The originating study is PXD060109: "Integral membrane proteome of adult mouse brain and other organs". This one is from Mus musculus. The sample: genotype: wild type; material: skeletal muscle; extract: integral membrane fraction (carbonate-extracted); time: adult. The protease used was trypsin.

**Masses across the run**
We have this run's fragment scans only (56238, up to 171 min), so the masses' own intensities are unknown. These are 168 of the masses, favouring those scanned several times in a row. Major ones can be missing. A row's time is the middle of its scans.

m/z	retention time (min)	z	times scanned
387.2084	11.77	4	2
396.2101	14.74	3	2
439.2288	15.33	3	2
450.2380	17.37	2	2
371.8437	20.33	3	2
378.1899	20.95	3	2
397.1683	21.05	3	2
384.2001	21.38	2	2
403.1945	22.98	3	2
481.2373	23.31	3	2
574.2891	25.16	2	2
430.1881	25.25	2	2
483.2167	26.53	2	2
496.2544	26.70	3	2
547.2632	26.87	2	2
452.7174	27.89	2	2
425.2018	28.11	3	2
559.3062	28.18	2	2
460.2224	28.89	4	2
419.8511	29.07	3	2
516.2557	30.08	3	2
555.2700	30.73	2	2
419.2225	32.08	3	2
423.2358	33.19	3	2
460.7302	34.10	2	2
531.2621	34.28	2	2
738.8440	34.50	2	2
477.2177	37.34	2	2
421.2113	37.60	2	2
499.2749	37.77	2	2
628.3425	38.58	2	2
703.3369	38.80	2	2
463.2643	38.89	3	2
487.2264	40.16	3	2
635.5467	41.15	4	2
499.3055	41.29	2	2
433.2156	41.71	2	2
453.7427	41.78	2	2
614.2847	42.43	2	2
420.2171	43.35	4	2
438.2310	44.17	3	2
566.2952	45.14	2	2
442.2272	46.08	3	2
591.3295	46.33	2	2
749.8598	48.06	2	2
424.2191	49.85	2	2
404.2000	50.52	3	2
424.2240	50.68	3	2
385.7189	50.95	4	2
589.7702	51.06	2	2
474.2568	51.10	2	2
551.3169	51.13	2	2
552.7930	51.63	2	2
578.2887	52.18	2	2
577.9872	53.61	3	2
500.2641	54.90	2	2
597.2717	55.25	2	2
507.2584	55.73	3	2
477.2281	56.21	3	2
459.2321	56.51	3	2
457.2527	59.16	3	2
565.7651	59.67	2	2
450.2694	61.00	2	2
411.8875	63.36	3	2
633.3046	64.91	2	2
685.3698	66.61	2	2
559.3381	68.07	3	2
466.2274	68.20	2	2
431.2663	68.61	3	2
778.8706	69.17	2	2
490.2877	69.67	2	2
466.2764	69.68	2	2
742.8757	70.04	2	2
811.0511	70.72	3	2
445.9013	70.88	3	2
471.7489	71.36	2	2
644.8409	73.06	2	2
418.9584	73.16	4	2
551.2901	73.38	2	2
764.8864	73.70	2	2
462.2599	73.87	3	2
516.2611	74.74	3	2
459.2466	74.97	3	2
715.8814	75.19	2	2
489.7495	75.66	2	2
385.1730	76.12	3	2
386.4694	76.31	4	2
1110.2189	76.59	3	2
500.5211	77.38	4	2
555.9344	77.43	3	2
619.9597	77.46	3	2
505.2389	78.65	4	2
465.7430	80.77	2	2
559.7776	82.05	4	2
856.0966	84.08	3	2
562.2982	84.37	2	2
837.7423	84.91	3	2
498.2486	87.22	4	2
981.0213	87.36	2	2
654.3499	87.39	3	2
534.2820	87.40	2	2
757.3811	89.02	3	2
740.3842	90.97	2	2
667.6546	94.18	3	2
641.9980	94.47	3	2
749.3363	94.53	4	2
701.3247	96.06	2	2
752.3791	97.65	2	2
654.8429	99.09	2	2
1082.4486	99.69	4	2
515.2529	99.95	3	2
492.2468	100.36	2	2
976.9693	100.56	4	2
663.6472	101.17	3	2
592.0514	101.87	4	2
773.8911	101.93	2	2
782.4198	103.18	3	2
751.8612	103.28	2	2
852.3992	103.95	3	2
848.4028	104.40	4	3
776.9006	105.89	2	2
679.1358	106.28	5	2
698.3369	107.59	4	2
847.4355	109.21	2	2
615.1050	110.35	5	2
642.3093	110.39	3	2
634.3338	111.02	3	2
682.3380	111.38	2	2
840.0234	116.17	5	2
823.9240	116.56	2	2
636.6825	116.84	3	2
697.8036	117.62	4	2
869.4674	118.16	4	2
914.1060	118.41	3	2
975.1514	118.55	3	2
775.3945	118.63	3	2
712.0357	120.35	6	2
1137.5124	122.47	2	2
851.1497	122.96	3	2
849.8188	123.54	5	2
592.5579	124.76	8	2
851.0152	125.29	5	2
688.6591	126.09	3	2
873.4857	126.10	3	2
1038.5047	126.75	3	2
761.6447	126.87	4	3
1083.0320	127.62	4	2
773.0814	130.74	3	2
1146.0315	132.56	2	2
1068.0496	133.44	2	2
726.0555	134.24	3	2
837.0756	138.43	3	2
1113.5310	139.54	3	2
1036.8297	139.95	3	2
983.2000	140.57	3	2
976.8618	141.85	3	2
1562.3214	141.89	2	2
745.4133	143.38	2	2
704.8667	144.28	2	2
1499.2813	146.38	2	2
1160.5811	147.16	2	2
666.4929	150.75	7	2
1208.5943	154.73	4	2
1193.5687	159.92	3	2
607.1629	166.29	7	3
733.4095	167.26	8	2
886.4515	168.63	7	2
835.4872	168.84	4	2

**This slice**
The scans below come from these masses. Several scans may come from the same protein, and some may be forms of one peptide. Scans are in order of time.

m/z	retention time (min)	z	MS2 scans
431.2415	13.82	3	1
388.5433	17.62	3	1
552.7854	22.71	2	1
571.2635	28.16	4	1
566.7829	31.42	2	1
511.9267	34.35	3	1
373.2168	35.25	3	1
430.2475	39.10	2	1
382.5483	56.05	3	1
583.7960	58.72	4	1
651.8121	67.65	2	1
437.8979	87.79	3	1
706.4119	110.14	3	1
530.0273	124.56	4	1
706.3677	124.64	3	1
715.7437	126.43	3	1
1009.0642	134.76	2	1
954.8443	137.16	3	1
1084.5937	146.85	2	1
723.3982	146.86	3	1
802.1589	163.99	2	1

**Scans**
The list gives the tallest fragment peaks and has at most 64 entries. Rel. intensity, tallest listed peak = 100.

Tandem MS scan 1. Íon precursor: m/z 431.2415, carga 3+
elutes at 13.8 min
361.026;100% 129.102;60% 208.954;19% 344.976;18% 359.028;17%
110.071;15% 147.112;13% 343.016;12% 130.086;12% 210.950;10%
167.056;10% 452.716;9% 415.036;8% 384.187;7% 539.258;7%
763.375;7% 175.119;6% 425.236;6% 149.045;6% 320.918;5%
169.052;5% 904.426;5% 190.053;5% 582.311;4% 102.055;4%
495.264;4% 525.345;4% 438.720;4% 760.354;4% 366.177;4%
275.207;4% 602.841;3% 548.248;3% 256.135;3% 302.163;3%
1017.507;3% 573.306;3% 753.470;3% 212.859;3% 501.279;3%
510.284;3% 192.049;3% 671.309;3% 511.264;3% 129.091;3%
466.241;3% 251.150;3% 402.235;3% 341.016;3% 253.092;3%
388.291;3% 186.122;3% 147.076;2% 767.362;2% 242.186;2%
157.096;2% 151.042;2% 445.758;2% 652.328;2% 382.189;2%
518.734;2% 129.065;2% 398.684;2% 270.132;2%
Fragment assignments:
147.11: y1
275.21: y2
388.29: y3
525.35: y4
445.76: y7^2
510.28: y8^2
602.84: y10^2
539.26: b5
270.13: b5^2
767.36: b7
384.19: b7^2
904.43: b8
452.72: b8^2
1017.51: b9
573.31: b10^2
129.10: y1-H2O
130.09: y1-NH3
501.28: y8-H2O^2
511.26: a5
425.24: prec-H2O^3
366.18: HID internal
102.06: E immonium
110.07: H immonium
Possible sequences:
- SGKEHIDHIKK, probability 99%
From: Caveolae-associated protein 4 (Cavin4, A2AMM0)

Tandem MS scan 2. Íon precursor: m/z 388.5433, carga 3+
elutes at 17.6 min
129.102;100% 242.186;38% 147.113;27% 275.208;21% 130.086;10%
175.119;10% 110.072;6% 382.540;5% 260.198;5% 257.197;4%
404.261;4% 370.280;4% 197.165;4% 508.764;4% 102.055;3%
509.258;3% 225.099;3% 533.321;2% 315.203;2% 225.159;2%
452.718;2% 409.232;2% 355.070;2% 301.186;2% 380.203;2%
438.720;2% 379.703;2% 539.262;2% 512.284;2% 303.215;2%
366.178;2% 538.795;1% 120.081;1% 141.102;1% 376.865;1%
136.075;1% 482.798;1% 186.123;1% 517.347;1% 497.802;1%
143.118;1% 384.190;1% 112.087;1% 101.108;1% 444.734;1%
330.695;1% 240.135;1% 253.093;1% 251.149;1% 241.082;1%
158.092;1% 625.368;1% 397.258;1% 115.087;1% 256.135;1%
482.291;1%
Against scan 1, this peptide measures about 128.09 Da lighter. Recurring here: that scan's b5, b7^2, b8^2 and y1. Shifted by that mass, divided by the ion's charge: scan 1's b10^2 to 509.26 (b9^2 here), y3 to 260.20 (y2 here), y4 to 397.26 (y3 here), y10^2 to 538.80 (y9^2 here).
Fragment assignments:
147.11: y1
260.20: y2
397.26: y3
512.28: y4
625.37: y5
538.80: y9^2
539.26: b5
384.19: b7^2
452.72: b8^2
509.26: b9^2
129.10: y1-H2O
130.09: y1-NH3
242.19: y2-H2O
382.54: prec-H2O^3
366.18: HID internal
101.11: K immonium
102.06: E immonium
110.07: H immonium
Possible sequences:
- SGKEHIDHIK, probability 99%
From: Caveolae-associated protein 4 (Cavin4, A2AMM0)

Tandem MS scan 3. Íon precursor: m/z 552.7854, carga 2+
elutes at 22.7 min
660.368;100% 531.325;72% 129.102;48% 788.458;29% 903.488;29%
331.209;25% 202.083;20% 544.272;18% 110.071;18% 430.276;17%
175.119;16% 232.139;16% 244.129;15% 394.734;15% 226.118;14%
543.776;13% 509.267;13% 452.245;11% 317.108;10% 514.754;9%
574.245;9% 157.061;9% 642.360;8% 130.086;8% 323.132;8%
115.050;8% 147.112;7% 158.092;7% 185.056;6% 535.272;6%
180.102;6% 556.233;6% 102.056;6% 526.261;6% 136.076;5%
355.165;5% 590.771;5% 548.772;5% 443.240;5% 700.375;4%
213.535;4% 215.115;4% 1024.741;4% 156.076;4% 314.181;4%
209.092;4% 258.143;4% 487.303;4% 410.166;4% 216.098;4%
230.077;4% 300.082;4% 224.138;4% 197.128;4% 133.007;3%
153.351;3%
Fragment assignments:
175.12: y1
232.14: y2
331.21: y3
430.28: y4
531.33: y5
660.37: y6
788.46: y7
394.73: y7^2
903.49: y8
452.25: y8^2
509.27: y9^2
202.08: b2
317.11: b3
574.25: b5
158.09: y1-NH3
215.12: y2-NH3
314.18: y3-NH3
642.36: y6-H2O
443.24: y8-H2O^2
185.06: b2-NH3
300.08: b3-NH3
556.23: b5-H2O
543.78: prec-H2O^2
544.27: prec-NH3^2
230.08: ND internal
244.13: DK internal
258.14: KE internal
102.06: E immonium
Possible sequences:
- SNDKETVVGR, probability 99%
From: Cation-dependent mannose-6-phosphate receptor (M6pr, P24668)

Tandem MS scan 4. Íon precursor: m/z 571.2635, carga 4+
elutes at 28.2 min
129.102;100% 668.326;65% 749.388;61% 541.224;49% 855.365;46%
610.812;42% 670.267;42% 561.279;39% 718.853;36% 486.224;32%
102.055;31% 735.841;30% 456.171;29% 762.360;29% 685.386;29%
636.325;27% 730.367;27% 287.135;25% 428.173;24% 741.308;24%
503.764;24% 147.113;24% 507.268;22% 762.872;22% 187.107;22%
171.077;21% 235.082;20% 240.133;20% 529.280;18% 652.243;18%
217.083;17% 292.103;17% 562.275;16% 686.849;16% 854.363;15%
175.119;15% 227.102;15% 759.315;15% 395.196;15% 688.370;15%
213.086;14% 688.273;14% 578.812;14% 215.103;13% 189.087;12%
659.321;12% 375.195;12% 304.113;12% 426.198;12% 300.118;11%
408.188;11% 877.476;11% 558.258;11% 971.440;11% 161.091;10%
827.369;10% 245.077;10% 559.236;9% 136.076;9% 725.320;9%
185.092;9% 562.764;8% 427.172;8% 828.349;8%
Fragment assignments:
147.11: y1
395.20: y3
749.39: y6
375.20: y6^2
877.48: y7
503.76: y8^2
561.28: y9^2
610.81: y10^2
668.33: y11^2
718.85: y12^2
762.36: y13^2
559.24: b5
688.27: b6
759.32: b7
129.10: y1-H2O
685.39: y6-CH4SO
529.28: y9-CH4SO^2
578.81: y10-CH4SO^2
636.33: y11-CH4SO^2
659.32: y11-H2O^2
686.85: y12-CH4SO^2
730.37: y13-CH4SO^2
426.20: b4-H2O
541.22: b5-H2O
670.27: b6-H2O
741.31: b7-H2O
102.06: a1
161.09: ST-CO internal
171.08: ST-H2O internal
187.11: DV-CO internal
189.09: ST internal
215.10: DV internal
217.08: TD internal
245.08: ED internal
304.11: STD internal
Possible sequences:
- EGKEDEASTDVDEKPKETM(ox)K, probability 99%
From: Monocarboxylate transporter 1 (Slc16a1, P53986)

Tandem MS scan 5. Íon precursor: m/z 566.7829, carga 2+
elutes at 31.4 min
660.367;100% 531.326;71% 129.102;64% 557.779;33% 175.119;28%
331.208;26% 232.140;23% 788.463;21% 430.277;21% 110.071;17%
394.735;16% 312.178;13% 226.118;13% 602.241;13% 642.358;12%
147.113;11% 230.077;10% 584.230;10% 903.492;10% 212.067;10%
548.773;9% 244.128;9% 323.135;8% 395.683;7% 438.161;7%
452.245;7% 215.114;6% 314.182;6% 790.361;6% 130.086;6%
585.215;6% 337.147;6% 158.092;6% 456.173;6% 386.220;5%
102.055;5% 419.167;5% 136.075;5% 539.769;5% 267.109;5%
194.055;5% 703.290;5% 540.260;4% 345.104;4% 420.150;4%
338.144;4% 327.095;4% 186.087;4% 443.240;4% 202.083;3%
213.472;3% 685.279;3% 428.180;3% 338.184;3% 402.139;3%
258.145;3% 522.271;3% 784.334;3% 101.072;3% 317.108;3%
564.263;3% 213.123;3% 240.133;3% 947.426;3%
Compared with scan 3, this peptide measures about 28.00 Da heavier. The peaks in common include scan 3's y3, y4, y5, y6, y7, y7^2, y8 and y8^2. Shifted by that mass: that scan's b2 to 230.08, b3 to 345.10, b5 to 602.24.
Fragment assignments:
175.12: y1
232.14: y2
331.21: y3
430.28: y4
531.33: y5
660.37: y6
788.46: y7
394.74: y7^2
903.49: y8
452.25: y8^2
230.08: b2
345.10: b3
602.24: b5
703.29: b6
158.09: y1-NH3
215.11: y2-NH3
314.18: y3-NH3
642.36: y6-H2O
386.22: y7-NH3^2
443.24: y8-H2O^2
212.07: b2-H2O
327.10: b3-H2O
456.17: b4-NH3
584.23: b5-H2O
585.22: b5-NH3
685.28: b6-H2O
202.08: a2
317.11: a3
557.78: prec-H2O^2
240.13: KE-H2O internal
244.13: DK internal
258.15: KE internal
102.06: E immonium
Possible sequences:
- (fo)-SNDKETVVGR, probability 90%
From: Cation-dependent mannose-6-phosphate receptor (M6pr, P24668)

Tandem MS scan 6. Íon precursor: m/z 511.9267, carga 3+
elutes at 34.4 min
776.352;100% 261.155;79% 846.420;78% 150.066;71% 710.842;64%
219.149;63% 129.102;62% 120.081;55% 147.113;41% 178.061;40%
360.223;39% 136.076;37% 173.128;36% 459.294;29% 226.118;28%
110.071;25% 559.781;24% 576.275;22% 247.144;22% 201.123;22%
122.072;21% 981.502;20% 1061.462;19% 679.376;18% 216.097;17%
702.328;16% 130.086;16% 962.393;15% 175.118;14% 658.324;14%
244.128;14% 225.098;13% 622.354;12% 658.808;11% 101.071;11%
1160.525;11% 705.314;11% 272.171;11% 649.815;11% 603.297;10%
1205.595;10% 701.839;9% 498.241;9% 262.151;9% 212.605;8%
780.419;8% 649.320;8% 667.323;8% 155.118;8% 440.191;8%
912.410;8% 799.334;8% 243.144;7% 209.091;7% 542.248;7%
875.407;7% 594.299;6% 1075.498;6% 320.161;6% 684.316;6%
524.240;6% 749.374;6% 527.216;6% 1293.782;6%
Fragment assignments:
147.11: y1
261.16: y2
360.22: y3
459.29: y4
622.35: y5
679.38: y6
780.42: y7
981.50: y9
559.78: y10^2
1205.60: y11
603.30: y11^2
667.32: y12^2
710.84: y13^2
201.12: b2
912.41: b9
129.10: y1-H2O
130.09: y1-NH3
243.14: y2-H2O
244.13: y2-NH3
594.30: y11-H2O^2
658.32: y12-H2O^2
658.81: y12-NH3^2
701.84: y13-H2O^2
702.33: y13-NH3^2
173.13: a2
216.10: SQ internal
225.10: SH internal
320.16: GYV internal
101.07: Q immonium
110.07: H immonium
136.08: Y immonium
Possible sequences:
- LSQSHSNTGYVVNK, probability 99%
From: Caveolae-associated protein 4 (Cavin4, A2AMM0)

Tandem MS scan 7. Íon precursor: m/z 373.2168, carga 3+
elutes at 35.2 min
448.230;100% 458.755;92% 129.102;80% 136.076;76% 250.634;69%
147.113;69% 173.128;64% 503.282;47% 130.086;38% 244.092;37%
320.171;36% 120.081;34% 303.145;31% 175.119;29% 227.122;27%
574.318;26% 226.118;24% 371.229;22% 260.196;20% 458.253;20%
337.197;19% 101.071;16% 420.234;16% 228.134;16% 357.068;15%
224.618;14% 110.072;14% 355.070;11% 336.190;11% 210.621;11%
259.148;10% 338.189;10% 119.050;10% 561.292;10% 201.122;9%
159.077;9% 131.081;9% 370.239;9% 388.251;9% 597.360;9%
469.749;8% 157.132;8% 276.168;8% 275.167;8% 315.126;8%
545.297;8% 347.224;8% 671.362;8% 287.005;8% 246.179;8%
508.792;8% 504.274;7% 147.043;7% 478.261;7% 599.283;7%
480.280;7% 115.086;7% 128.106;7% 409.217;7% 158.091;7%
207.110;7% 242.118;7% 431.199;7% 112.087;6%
Fragment assignments:
147.11: y1
246.18: y2
347.22: y3
597.36: y5
480.28: y8^2
508.79: y9^2
159.08: b2
129.10: y1-H2O
130.09: y1-NH3
131.08: a2
110.07: H immonium
120.08: F immonium
Possible sequences:
- TGSFKHLTVK, probability 99%
From: ATP synthase F(0) complex subunit g, mitochondrial (Atp5mg, Q9CPQ8)

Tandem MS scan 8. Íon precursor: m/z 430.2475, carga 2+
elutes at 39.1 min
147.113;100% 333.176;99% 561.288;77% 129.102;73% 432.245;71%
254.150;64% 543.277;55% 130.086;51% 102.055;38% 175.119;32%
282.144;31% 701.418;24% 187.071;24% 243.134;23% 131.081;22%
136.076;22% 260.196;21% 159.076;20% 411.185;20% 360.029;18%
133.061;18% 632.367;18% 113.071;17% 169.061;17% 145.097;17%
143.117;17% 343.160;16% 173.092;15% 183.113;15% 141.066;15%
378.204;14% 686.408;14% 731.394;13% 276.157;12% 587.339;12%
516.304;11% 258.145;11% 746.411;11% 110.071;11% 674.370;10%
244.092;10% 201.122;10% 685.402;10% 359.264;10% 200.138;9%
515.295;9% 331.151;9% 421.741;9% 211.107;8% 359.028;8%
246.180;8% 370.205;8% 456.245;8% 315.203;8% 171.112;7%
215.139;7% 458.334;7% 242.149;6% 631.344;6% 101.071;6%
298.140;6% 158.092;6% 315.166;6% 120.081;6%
Fragment assignments:
147.11: y1
276.16: y2
632.37: y5
746.41: y6
343.16: b3
456.25: b4
129.10: y1-H2O
130.09: y1-NH3
258.15: y2-H2O
211.11: b2-NH3
200.14: a2
315.17: a3
421.74: prec-NH3^2
102.06: E immonium
Possible sequences:
- INDIKEK, probability 85%
- GTDQVLVK, probability 10%
The evidence is split between these peptides.

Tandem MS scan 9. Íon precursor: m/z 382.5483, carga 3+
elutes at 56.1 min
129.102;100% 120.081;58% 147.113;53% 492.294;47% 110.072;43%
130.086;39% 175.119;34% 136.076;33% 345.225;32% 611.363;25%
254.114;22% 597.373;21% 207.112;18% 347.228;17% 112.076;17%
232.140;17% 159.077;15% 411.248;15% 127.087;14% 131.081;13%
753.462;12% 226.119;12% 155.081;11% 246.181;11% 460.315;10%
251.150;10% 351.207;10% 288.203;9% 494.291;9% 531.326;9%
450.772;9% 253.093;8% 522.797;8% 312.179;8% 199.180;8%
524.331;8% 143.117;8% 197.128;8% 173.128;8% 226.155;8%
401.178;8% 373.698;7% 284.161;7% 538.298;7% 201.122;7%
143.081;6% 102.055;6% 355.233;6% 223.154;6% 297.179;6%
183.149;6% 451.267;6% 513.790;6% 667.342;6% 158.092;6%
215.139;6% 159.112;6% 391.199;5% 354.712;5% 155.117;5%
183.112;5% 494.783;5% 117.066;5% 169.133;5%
Against scan 7, this peptide measures about 27.99 Da heavier. Recurring here: that scan's b2, y1, y2, y3 and y5. Shifted by that mass, divided by the ion's charge: that scan's y9^2 to 522.80.
Fragment assignments:
147.11: y1
246.18: y2
347.23: y3
460.32: y4
597.37: y5
753.46: y6
450.77: y7^2
494.29: y8^2
522.80: y9^2
159.08: b2
129.10: y1-H2O
130.09: y1-NH3
513.79: y9-H2O^2
391.20: b7-H2O^2
131.08: a2
451.27: HLTV internal
110.07: H immonium
120.08: F immonium
Possible sequences:
- TGSFK(fo)HLTVK, probability 85%
From: ATP synthase F(0) complex subunit g, mitochondrial (Atp5mg, Q9CPQ8)

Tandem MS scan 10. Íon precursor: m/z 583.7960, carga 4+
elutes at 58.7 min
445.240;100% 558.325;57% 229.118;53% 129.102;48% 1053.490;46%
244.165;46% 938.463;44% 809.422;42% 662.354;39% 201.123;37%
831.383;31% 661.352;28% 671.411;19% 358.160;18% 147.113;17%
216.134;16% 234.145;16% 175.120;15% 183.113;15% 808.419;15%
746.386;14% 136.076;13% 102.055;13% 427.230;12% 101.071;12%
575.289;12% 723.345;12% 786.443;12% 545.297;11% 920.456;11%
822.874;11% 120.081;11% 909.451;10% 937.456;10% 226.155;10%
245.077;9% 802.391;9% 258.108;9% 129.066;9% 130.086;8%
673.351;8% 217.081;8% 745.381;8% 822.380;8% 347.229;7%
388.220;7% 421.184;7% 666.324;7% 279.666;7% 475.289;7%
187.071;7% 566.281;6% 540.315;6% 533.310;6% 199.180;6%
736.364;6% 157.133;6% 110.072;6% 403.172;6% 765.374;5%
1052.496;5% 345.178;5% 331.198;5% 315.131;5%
Fragment assignments:
147.11: y1
244.17: y2
331.20: y3
388.22: y4
445.24: y5
558.33: y6
279.67: y6^2
671.41: y7
786.44: y8
216.13: b2
345.18: b3
545.30: b5
673.35: b6
802.39: b7
666.32: b13^2
723.35: b14^2
831.38: b16^2
129.10: y1-H2O
130.09: y1-NH3
226.16: y2-H2O
427.23: y5-H2O
540.32: y6-H2O
822.38: b16-H2O^2
822.87: b16-NH3^2
258.11: EAG internal
101.07: Q immonium
102.06: E immonium
Possible sequences:
- SKESLQEAGKSDANTDLIGGSPK, probability 99%
From: Monocarboxylate transporter 1 (Slc16a1, P53986)
Probably co-isolated: LDEFGEQLSK (2+), giving b2 229.12, y2 234.15, y3 347.23, b3 358.16, y4 475.29, y6 661.35, y7 808.42, y8 937.46, y9 1052.50

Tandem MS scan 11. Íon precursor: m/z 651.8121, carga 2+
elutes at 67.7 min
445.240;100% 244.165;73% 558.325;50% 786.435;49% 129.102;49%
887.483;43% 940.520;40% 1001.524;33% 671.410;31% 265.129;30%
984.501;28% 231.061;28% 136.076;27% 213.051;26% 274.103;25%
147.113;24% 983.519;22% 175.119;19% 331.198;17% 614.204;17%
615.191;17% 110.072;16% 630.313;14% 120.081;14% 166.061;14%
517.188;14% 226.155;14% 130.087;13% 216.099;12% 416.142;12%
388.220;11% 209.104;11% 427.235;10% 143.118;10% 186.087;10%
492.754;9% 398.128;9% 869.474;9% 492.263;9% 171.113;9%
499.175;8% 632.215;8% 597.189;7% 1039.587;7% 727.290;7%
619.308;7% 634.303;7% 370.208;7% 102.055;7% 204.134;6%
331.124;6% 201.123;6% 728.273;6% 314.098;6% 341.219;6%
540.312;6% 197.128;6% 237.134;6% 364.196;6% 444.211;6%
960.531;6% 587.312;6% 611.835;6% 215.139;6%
Relative to scan 10, this peptide measures about 1029.55 Da lighter. The peaks in common include scan 10's y1, y2, y3, y4, y5, y6, y7 and y8.
Fragment assignments:
147.11: y1
244.17: y2
331.20: y3
388.22: y4
445.24: y5
558.33: y6
671.41: y7
786.44: y8
887.48: y9
1001.52: y10
231.06: b2
416.14: b4
517.19: b5
632.22: b6
129.10: y1-H2O
130.09: y1-NH3
226.16: y2-H2O
370.21: y4-H2O
540.31: y6-H2O
869.47: y9-H2O
983.52: y10-H2O
984.50: y10-NH3
492.26: y10-H2O^2
492.75: y10-NH3^2
213.05: b2-H2O
398.13: b4-H2O
499.18: b5-H2O
614.20: b6-H2O
615.19: b6-NH3
727.29: b7-H2O
728.27: b7-NH3
274.10: a3
143.12: IG-CO internal
171.11: IG internal
186.09: AN internal
216.10: NT internal
331.12: NTD internal
341.22: LIGG internal
444.21: NTDL internal
Possible sequences:
- (fo)-SDANTDLIGGSPK, probability 80%
- S(fo)DANTDLIGGSPK, probability 5%
The doubt is over which residue is modified.
From: Monocarboxylate transporter 1 (Slc16a1, P53986)

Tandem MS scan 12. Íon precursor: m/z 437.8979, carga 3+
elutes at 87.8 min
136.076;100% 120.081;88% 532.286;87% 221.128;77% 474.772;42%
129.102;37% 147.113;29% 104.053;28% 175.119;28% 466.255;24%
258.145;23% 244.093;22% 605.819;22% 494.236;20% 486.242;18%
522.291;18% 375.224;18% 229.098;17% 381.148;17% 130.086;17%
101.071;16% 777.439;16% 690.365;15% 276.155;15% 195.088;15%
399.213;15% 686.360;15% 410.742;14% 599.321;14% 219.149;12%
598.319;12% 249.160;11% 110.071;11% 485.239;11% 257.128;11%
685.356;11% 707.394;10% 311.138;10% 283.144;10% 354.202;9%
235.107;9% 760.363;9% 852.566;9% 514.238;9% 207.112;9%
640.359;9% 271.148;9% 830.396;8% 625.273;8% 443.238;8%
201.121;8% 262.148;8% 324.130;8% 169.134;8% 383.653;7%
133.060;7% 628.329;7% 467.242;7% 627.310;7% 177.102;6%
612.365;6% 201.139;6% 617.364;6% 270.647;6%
Fragment assignments:
175.12: y1
707.39: y6
354.20: y6^2
410.74: y7^2
474.77: y8^2
532.29: y9^2
605.82: y10^2
690.37: y6-NH3
466.26: y8-NH3^2
221.13: a2
101.07: Q immonium
120.08: F immonium
Possible sequences:
- TFDQISAAFRR, probability 99%
From: Solute carrier family 2, facilitated glucose transporter member 4 (Slc2a4, P14142)

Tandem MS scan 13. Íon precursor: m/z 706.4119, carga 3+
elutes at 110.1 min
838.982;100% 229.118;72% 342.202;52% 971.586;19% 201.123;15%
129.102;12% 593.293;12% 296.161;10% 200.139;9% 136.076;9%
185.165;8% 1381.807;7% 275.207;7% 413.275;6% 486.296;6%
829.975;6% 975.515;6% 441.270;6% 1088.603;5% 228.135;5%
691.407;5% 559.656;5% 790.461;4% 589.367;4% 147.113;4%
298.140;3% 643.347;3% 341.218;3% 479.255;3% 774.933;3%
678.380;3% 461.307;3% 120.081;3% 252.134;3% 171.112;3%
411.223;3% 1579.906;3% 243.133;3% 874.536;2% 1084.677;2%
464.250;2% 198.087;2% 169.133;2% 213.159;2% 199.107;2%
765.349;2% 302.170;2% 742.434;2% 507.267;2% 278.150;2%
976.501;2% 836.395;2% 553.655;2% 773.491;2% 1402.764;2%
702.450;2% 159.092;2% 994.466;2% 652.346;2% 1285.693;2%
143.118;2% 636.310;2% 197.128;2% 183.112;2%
Fragment assignments:
147.11: y1
275.21: y2
461.31: y4
589.37: y5
702.45: y6
773.49: y7
874.54: y8
971.59: y9
486.30: y9^2
1084.68: y10
1381.81: y13
691.41: y13^2
1579.91: y15
790.46: y15^2
838.98: y16^2
229.12: b2
342.20: b3
441.27: b4
129.10: y1-H2O
829.98: y16-H2O^2
201.12: a2
413.28: a4
169.13: VP-CO internal
171.11: PT-CO internal
185.17: LV-CO internal
197.13: VP internal
199.11: PT internal
213.16: LV internal
243.13: EL internal
278.15: PPT-H2O internal
296.16: PPT internal
298.14: PAE internal
411.22: PAEI internal
464.25: PPTPA internal
593.29: PPTPAE internal
Possible sequences:
- VELVPPTPAEIPTAIQSVKK, probability 99%
From: ATP synthase F(0) complex subunit g, mitochondrial (Atp5mg, Q9CPQ8)

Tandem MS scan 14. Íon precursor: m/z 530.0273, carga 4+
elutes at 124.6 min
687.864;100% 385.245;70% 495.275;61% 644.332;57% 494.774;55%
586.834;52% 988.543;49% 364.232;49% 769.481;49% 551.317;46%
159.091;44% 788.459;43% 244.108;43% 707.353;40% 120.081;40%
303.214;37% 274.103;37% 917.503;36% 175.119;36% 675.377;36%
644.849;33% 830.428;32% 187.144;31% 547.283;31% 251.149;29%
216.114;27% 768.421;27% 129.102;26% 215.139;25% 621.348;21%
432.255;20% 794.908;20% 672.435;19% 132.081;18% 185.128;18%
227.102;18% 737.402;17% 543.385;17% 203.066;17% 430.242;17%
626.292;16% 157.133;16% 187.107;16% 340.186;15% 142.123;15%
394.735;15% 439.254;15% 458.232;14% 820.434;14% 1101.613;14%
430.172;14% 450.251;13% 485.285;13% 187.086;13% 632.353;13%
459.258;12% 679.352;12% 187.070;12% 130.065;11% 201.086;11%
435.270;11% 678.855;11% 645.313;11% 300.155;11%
Fragment assignments:
175.12: y1
303.21: y2
432.26: y3
547.28: y4
675.38: y5
788.46: y6
394.74: y6^2
917.50: y7
459.26: y7^2
988.54: y8
494.77: y8^2
1101.61: y9
551.32: y9^2
586.83: y10^2
687.86: y12^2
737.40: y13^2
794.91: y14^2
830.43: y15^2
215.14: b2
450.25: y7-H2O^2
678.86: y12-H2O^2
679.35: y12-NH3^2
626.29: b6-H2O
187.14: a2
157.13: AL-CO internal
185.13: AL internal
187.07: AD internal
187.11: VS internal
201.09: AE internal
203.07: SD internal
216.11: GW-CO internal
244.11: GW internal
274.10: SDA internal
300.16: DAL internal
430.17: GWAD internal
159.09: W immonium
495.28: y8^2 isotope
Possible sequences:
- LTGWADVSDALAELKDEKR, probability 99%
From: Solute carrier family 2, facilitated glucose transporter member 4 (Slc2a4, P14142)

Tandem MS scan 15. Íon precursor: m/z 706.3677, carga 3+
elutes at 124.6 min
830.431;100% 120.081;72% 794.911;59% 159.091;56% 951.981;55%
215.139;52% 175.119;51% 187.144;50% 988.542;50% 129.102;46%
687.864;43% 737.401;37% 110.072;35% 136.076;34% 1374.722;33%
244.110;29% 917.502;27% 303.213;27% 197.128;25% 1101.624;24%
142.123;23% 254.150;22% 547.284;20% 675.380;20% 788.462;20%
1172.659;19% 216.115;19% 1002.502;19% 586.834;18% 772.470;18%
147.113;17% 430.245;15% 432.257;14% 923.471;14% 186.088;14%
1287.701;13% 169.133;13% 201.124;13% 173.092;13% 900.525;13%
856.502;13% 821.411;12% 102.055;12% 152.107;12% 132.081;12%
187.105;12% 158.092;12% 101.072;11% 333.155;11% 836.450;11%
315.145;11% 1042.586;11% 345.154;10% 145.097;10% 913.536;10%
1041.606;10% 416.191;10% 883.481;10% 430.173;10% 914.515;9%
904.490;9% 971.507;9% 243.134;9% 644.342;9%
The same neutral mass as scan 14, at another charge and at about the same time. Shared peaks include scan 14's y7, y8, y9, y10^2, y12^2, y13^2, y14^2 and y15^2.
Fragment assignments:
175.12: y1
303.21: y2
432.26: y3
547.28: y4
675.38: y5
788.46: y6
917.50: y7
988.54: y8
1101.62: y9
1172.66: y10
586.83: y10^2
1287.70: y11
644.34: y11^2
1374.72: y12
687.86: y12^2
737.40: y13^2
794.91: y14^2
830.43: y15^2
923.47: y16^2
951.98: y17^2
1002.50: y18^2
215.14: b2
158.09: y1-NH3
971.51: y8-NH3
197.13: b2-H2O
254.15: b3-H2O
187.14: a2
216.12: GW-CO internal
243.13: EL internal
244.11: GW internal
315.15: GWA internal
345.15: TGW internal
416.19: TGWA internal
430.17: GWAD internal
102.06: E immonium
159.09: W immonium
Possible sequences:
- LTGWADVSDALAELKDEKR, probability 99%
From: Solute carrier family 2, facilitated glucose transporter member 4 (Slc2a4, P14142)

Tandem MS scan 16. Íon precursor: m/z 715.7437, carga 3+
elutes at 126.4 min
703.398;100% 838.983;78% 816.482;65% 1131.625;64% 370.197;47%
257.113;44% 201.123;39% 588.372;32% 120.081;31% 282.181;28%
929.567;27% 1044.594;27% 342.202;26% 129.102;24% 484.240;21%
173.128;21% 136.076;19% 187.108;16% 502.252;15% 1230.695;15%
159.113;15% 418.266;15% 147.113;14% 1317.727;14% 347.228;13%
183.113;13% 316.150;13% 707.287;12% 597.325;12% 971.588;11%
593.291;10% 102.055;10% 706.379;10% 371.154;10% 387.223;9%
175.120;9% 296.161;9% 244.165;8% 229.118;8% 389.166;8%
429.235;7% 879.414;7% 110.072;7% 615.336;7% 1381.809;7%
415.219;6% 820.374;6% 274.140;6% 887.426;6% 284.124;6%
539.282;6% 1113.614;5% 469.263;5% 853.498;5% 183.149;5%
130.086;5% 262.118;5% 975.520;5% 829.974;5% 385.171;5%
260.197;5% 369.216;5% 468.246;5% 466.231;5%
Fragment assignments:
147.11: y1
971.59: y9
1381.81: y13
838.98: y16^2
257.11: b2
370.20: b3
469.26: b4
129.10: y1-H2O
130.09: y1-NH3
829.97: y16-H2O^2
229.12: a2
342.20: a3
296.16: PPT internal
593.29: PPTPAE internal
102.06: E immonium
Possible sequences:
- (fo)-VELVPPTPAEIPTAIQSVKK, probability 35%
From: ATP synthase F(0) complex subunit g, mitochondrial (Atp5mg, Q9CPQ8), if the peptide is right

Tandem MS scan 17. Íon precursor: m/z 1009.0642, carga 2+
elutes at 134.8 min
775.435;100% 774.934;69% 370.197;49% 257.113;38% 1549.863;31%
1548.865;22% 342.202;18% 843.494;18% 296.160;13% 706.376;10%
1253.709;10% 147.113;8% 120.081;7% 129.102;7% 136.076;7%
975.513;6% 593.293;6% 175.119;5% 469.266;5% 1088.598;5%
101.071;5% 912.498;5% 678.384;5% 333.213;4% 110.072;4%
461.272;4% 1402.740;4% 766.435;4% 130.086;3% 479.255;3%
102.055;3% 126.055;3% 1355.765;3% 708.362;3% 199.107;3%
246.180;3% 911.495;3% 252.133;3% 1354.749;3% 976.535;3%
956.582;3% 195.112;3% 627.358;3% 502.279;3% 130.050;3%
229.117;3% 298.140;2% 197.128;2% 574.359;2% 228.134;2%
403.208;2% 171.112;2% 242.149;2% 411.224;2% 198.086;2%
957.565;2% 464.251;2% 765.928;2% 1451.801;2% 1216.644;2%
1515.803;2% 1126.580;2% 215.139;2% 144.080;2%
Fragment assignments:
147.11: y1
246.18: y2
333.21: y3
461.27: y4
574.36: y5
843.49: y8
956.58: y9
1253.71: y12
627.36: y12^2
1354.75: y13
1451.80: y14
1548.87: y15
774.93: y15^2
257.11: b2
370.20: b3
469.27: b4
129.10: y1-H2O
130.09: y1-NH3
765.93: y15-H2O^2
229.12: a2
342.20: a3
171.11: PT-CO internal
195.11: PP internal
197.13: VP internal
199.11: PT internal
242.15: IQ internal
296.16: PPT internal
298.14: PAE internal
411.22: PAEI internal
464.25: PPTPA internal
593.29: PPTPAE internal
101.07: Q immonium
102.06: E immonium
766.44: y15-H2O^2 isotope
775.44: y15^2 isotope
1549.86: y15 isotope
Possible sequences:
- (fo)-VELVPPTPAEIPTAIQSVK, probability 85%
From: ATP synthase F(0) complex subunit g, mitochondrial (Atp5mg, Q9CPQ8)

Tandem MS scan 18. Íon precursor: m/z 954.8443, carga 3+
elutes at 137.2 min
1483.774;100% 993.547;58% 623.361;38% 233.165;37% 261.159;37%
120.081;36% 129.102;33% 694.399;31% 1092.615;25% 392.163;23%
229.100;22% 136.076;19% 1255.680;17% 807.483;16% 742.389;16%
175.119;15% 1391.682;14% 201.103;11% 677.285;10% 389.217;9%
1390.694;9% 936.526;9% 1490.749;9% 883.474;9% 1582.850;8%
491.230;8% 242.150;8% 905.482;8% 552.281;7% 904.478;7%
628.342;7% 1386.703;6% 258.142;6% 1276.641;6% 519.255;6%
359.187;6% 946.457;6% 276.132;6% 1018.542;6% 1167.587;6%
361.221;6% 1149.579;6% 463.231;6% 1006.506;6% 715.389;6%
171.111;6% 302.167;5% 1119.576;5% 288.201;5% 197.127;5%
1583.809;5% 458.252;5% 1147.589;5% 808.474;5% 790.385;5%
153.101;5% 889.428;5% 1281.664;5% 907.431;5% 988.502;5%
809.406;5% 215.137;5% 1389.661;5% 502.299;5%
Fragment assignments:
175.12: y1
288.20: y2
623.36: y5
694.40: y6
807.48: y7
936.53: y8
993.55: y9
1092.62: y10
1255.68: y11
628.34: y11^2
1483.77: y13
742.39: y13^2
1582.85: y14
261.16: b2
502.30: b5
233.17: a2
171.11: IG internal
197.13: VP internal
201.10: PM-CO internal
215.14: LT internal
229.10: PM internal
242.15: IGA internal
258.14: SGL internal
392.16: PMY internal
491.23: VPMY internal
120.08: F immonium
136.08: Y immonium
Possible sequences:
- FLIGAYSGLTSGLVPMYVGEIAPTHLR, probability 99%
From: Solute carrier family 2, facilitated glucose transporter member 4 (Slc2a4, P14142)

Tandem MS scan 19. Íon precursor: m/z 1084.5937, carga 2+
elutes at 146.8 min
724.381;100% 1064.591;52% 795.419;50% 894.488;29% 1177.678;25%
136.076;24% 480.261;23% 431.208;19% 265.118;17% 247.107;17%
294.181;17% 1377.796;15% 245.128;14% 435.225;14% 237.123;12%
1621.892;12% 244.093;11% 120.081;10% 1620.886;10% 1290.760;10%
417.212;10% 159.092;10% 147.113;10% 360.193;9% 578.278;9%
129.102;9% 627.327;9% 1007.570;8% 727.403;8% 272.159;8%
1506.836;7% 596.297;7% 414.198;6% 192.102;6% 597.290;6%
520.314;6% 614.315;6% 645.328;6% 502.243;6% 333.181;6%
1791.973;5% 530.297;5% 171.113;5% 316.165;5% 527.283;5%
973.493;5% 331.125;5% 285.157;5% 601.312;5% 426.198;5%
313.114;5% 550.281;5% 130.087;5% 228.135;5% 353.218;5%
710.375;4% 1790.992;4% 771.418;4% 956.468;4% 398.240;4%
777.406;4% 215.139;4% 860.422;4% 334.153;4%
Fragment assignments:
147.11: y1
294.18: y2
480.26: y3
627.33: y4
724.38: y5
795.42: y6
894.49: y7
1007.57: y8
1064.59: y9
1177.68: y10
1290.76: y11
1377.80: y12
1506.84: y13
1620.89: y14
1790.99: y16
265.12: b2
435.23: b4
129.10: y1-H2O
130.09: y1-NH3
247.11: b2-H2O
360.19: b3-H2O
417.21: b4-H2O
530.30: b5-H2O
645.33: b6-NH3
860.42: b8-H2O
973.49: b9-H2O
237.12: a2
171.11: IG internal
215.14: TI internal
228.14: LN internal
244.09: NE internal
245.13: PF internal
272.16: TIG internal
285.16: GLN internal
313.11: NES-H2O internal
316.17: APF internal
331.13: NES internal
334.15: FW internal
398.24: IGLN internal
414.20: GLNE internal
431.21: PFW internal
502.24: APFW internal
578.28: PFWF internal
120.08: F immonium
136.08: Y immonium
159.09: W immonium
1621.89: y14 isotope
Possible sequences:
- YTIGLNESLLGIVAPFWFK, probability 99%
From: Enoyl-CoA delta isomerase 1, mitochondrial (Eci1, P42125)

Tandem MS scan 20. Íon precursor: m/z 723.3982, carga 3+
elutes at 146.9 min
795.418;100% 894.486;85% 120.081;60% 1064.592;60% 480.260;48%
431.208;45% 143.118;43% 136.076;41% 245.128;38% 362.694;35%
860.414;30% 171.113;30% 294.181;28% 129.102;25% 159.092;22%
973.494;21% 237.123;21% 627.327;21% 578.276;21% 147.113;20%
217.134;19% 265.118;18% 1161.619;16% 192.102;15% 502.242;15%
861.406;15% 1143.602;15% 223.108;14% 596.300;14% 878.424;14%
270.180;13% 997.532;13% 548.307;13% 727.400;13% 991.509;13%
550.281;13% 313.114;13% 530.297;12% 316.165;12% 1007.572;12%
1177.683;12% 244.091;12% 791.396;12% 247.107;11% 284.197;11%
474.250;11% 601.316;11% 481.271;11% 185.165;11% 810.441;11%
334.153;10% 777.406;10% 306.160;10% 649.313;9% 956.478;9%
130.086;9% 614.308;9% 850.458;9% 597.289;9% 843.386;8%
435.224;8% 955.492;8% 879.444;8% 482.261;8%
The same neutral mass as scan 19, in a different charge state and at about the same time. Recurring here: scan 19's y2, y3, y4, y6, y7, y8, y9 and y10.
Fragment assignments:
147.11: y1
294.18: y2
480.26: y3
627.33: y4
362.69: y5^2
795.42: y6
894.49: y7
1007.57: y8
1064.59: y9
1177.68: y10
265.12: b2
435.22: b4
548.31: b5
791.40: b7
878.42: b8
991.51: b9
1161.62: b11
129.10: y1-H2O
130.09: y1-NH3
247.11: b2-H2O
530.30: b5-H2O
860.41: b8-H2O
861.41: b8-NH3
973.49: b9-H2O
1143.60: b11-H2O
237.12: a2
143.12: IG-CO internal
171.11: IG internal
217.13: PF-CO internal
244.09: NE internal
245.13: PF internal
270.18: GIV internal
284.20: IGL internal
306.16: FW-CO internal
316.17: APF internal
334.15: FW internal
431.21: PFW internal
502.24: APFW internal
578.28: PFWF internal
120.08: F immonium
136.08: Y immonium
159.09: W immonium
Possible sequences:
- YTIGLNESLLGIVAPFWFK, probability 99%
From: Enoyl-CoA delta isomerase 1, mitochondrial (Eci1, P42125)

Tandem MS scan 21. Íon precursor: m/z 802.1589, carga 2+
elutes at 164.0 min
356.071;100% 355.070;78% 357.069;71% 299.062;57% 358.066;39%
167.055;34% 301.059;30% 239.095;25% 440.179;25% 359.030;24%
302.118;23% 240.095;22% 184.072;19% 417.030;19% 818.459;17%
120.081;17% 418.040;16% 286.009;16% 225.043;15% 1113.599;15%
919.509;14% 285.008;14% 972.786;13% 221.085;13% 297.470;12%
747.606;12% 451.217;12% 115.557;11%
Fragment assignments: none
Possible sequences: not identified

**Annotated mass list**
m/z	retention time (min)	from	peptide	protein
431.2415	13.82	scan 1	SGKEHIDHIKK	Cavin4
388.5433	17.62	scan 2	SGKEHIDHIK	Cavin4
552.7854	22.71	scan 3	SNDKETVVGR	M6pr
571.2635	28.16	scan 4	EGKEDEASTDVDEKPKETM(ox)K	Slc16a1
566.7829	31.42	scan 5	(fo)-SNDKETVVGR	M6pr
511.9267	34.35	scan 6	LSQSHSNTGYVVNK	Cavin4
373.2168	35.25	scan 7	TGSFKHLTVK	Atp5mg
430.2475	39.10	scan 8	INDIKEK	-
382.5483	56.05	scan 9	TGSFK(fo)HLTVK	Atp5mg
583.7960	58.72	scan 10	SKESLQEAGKSDANTDLIGGSPK	Slc16a1
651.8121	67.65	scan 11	(fo)-SDANTDLIGGSPK (site uncertain)	Slc16a1
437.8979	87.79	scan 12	TFDQISAAFRR	Slc2a4
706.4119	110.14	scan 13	VELVPPTPAEIPTAIQSVKK	Atp5mg
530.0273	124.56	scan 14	LTGWADVSDALAELKDEKR	Slc2a4
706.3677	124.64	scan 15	LTGWADVSDALAELKDEKR	Slc2a4
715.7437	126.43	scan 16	(fo)-VELVPPTPAEIPTAIQSVKK (only a guess)	Atp5mg, if the peptide is right
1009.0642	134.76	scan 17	(fo)-VELVPPTPAEIPTAIQSVK	Atp5mg
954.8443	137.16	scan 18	FLIGAYSGLTSGLVPMYVGEIAPTHLR	Slc2a4
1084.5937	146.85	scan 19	YTIGLNESLLGIVAPFWFK	Eci1
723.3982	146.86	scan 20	YTIGLNESLLGIVAPFWFK	Eci1
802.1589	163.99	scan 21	unassigned	-

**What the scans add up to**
- Scans 1, 2 and 6: 3 peptides of Caveolae-associated protein 4 (Cavin4, A2AMM0). These scans cover residues 75-88 and 189-199 of its 362 residues.
- Scans 4, 10 and 11: 3 peptides of Monocarboxylate transporter 1 (Slc16a1, P53986). These scans cover residues 210-232 and 454-473 of its 493 residues.
- Scans 7, 9, 13 and 17: 3 peptides of ATP synthase F(0) complex subunit g, mitochondrial (Atp5mg, Q9CPQ8). These scans cover residues 36-55 and 62-71 of its 103 residues. Scan 16 may belong here too.
- Scans 12, 14, 15 and 18: 3 peptides of Solute carrier family 2, facilitated glucose transporter member 4 (Slc2a4, P14142). These scans cover residues 143-169, 247-265 and 475-485 of its 509 residues.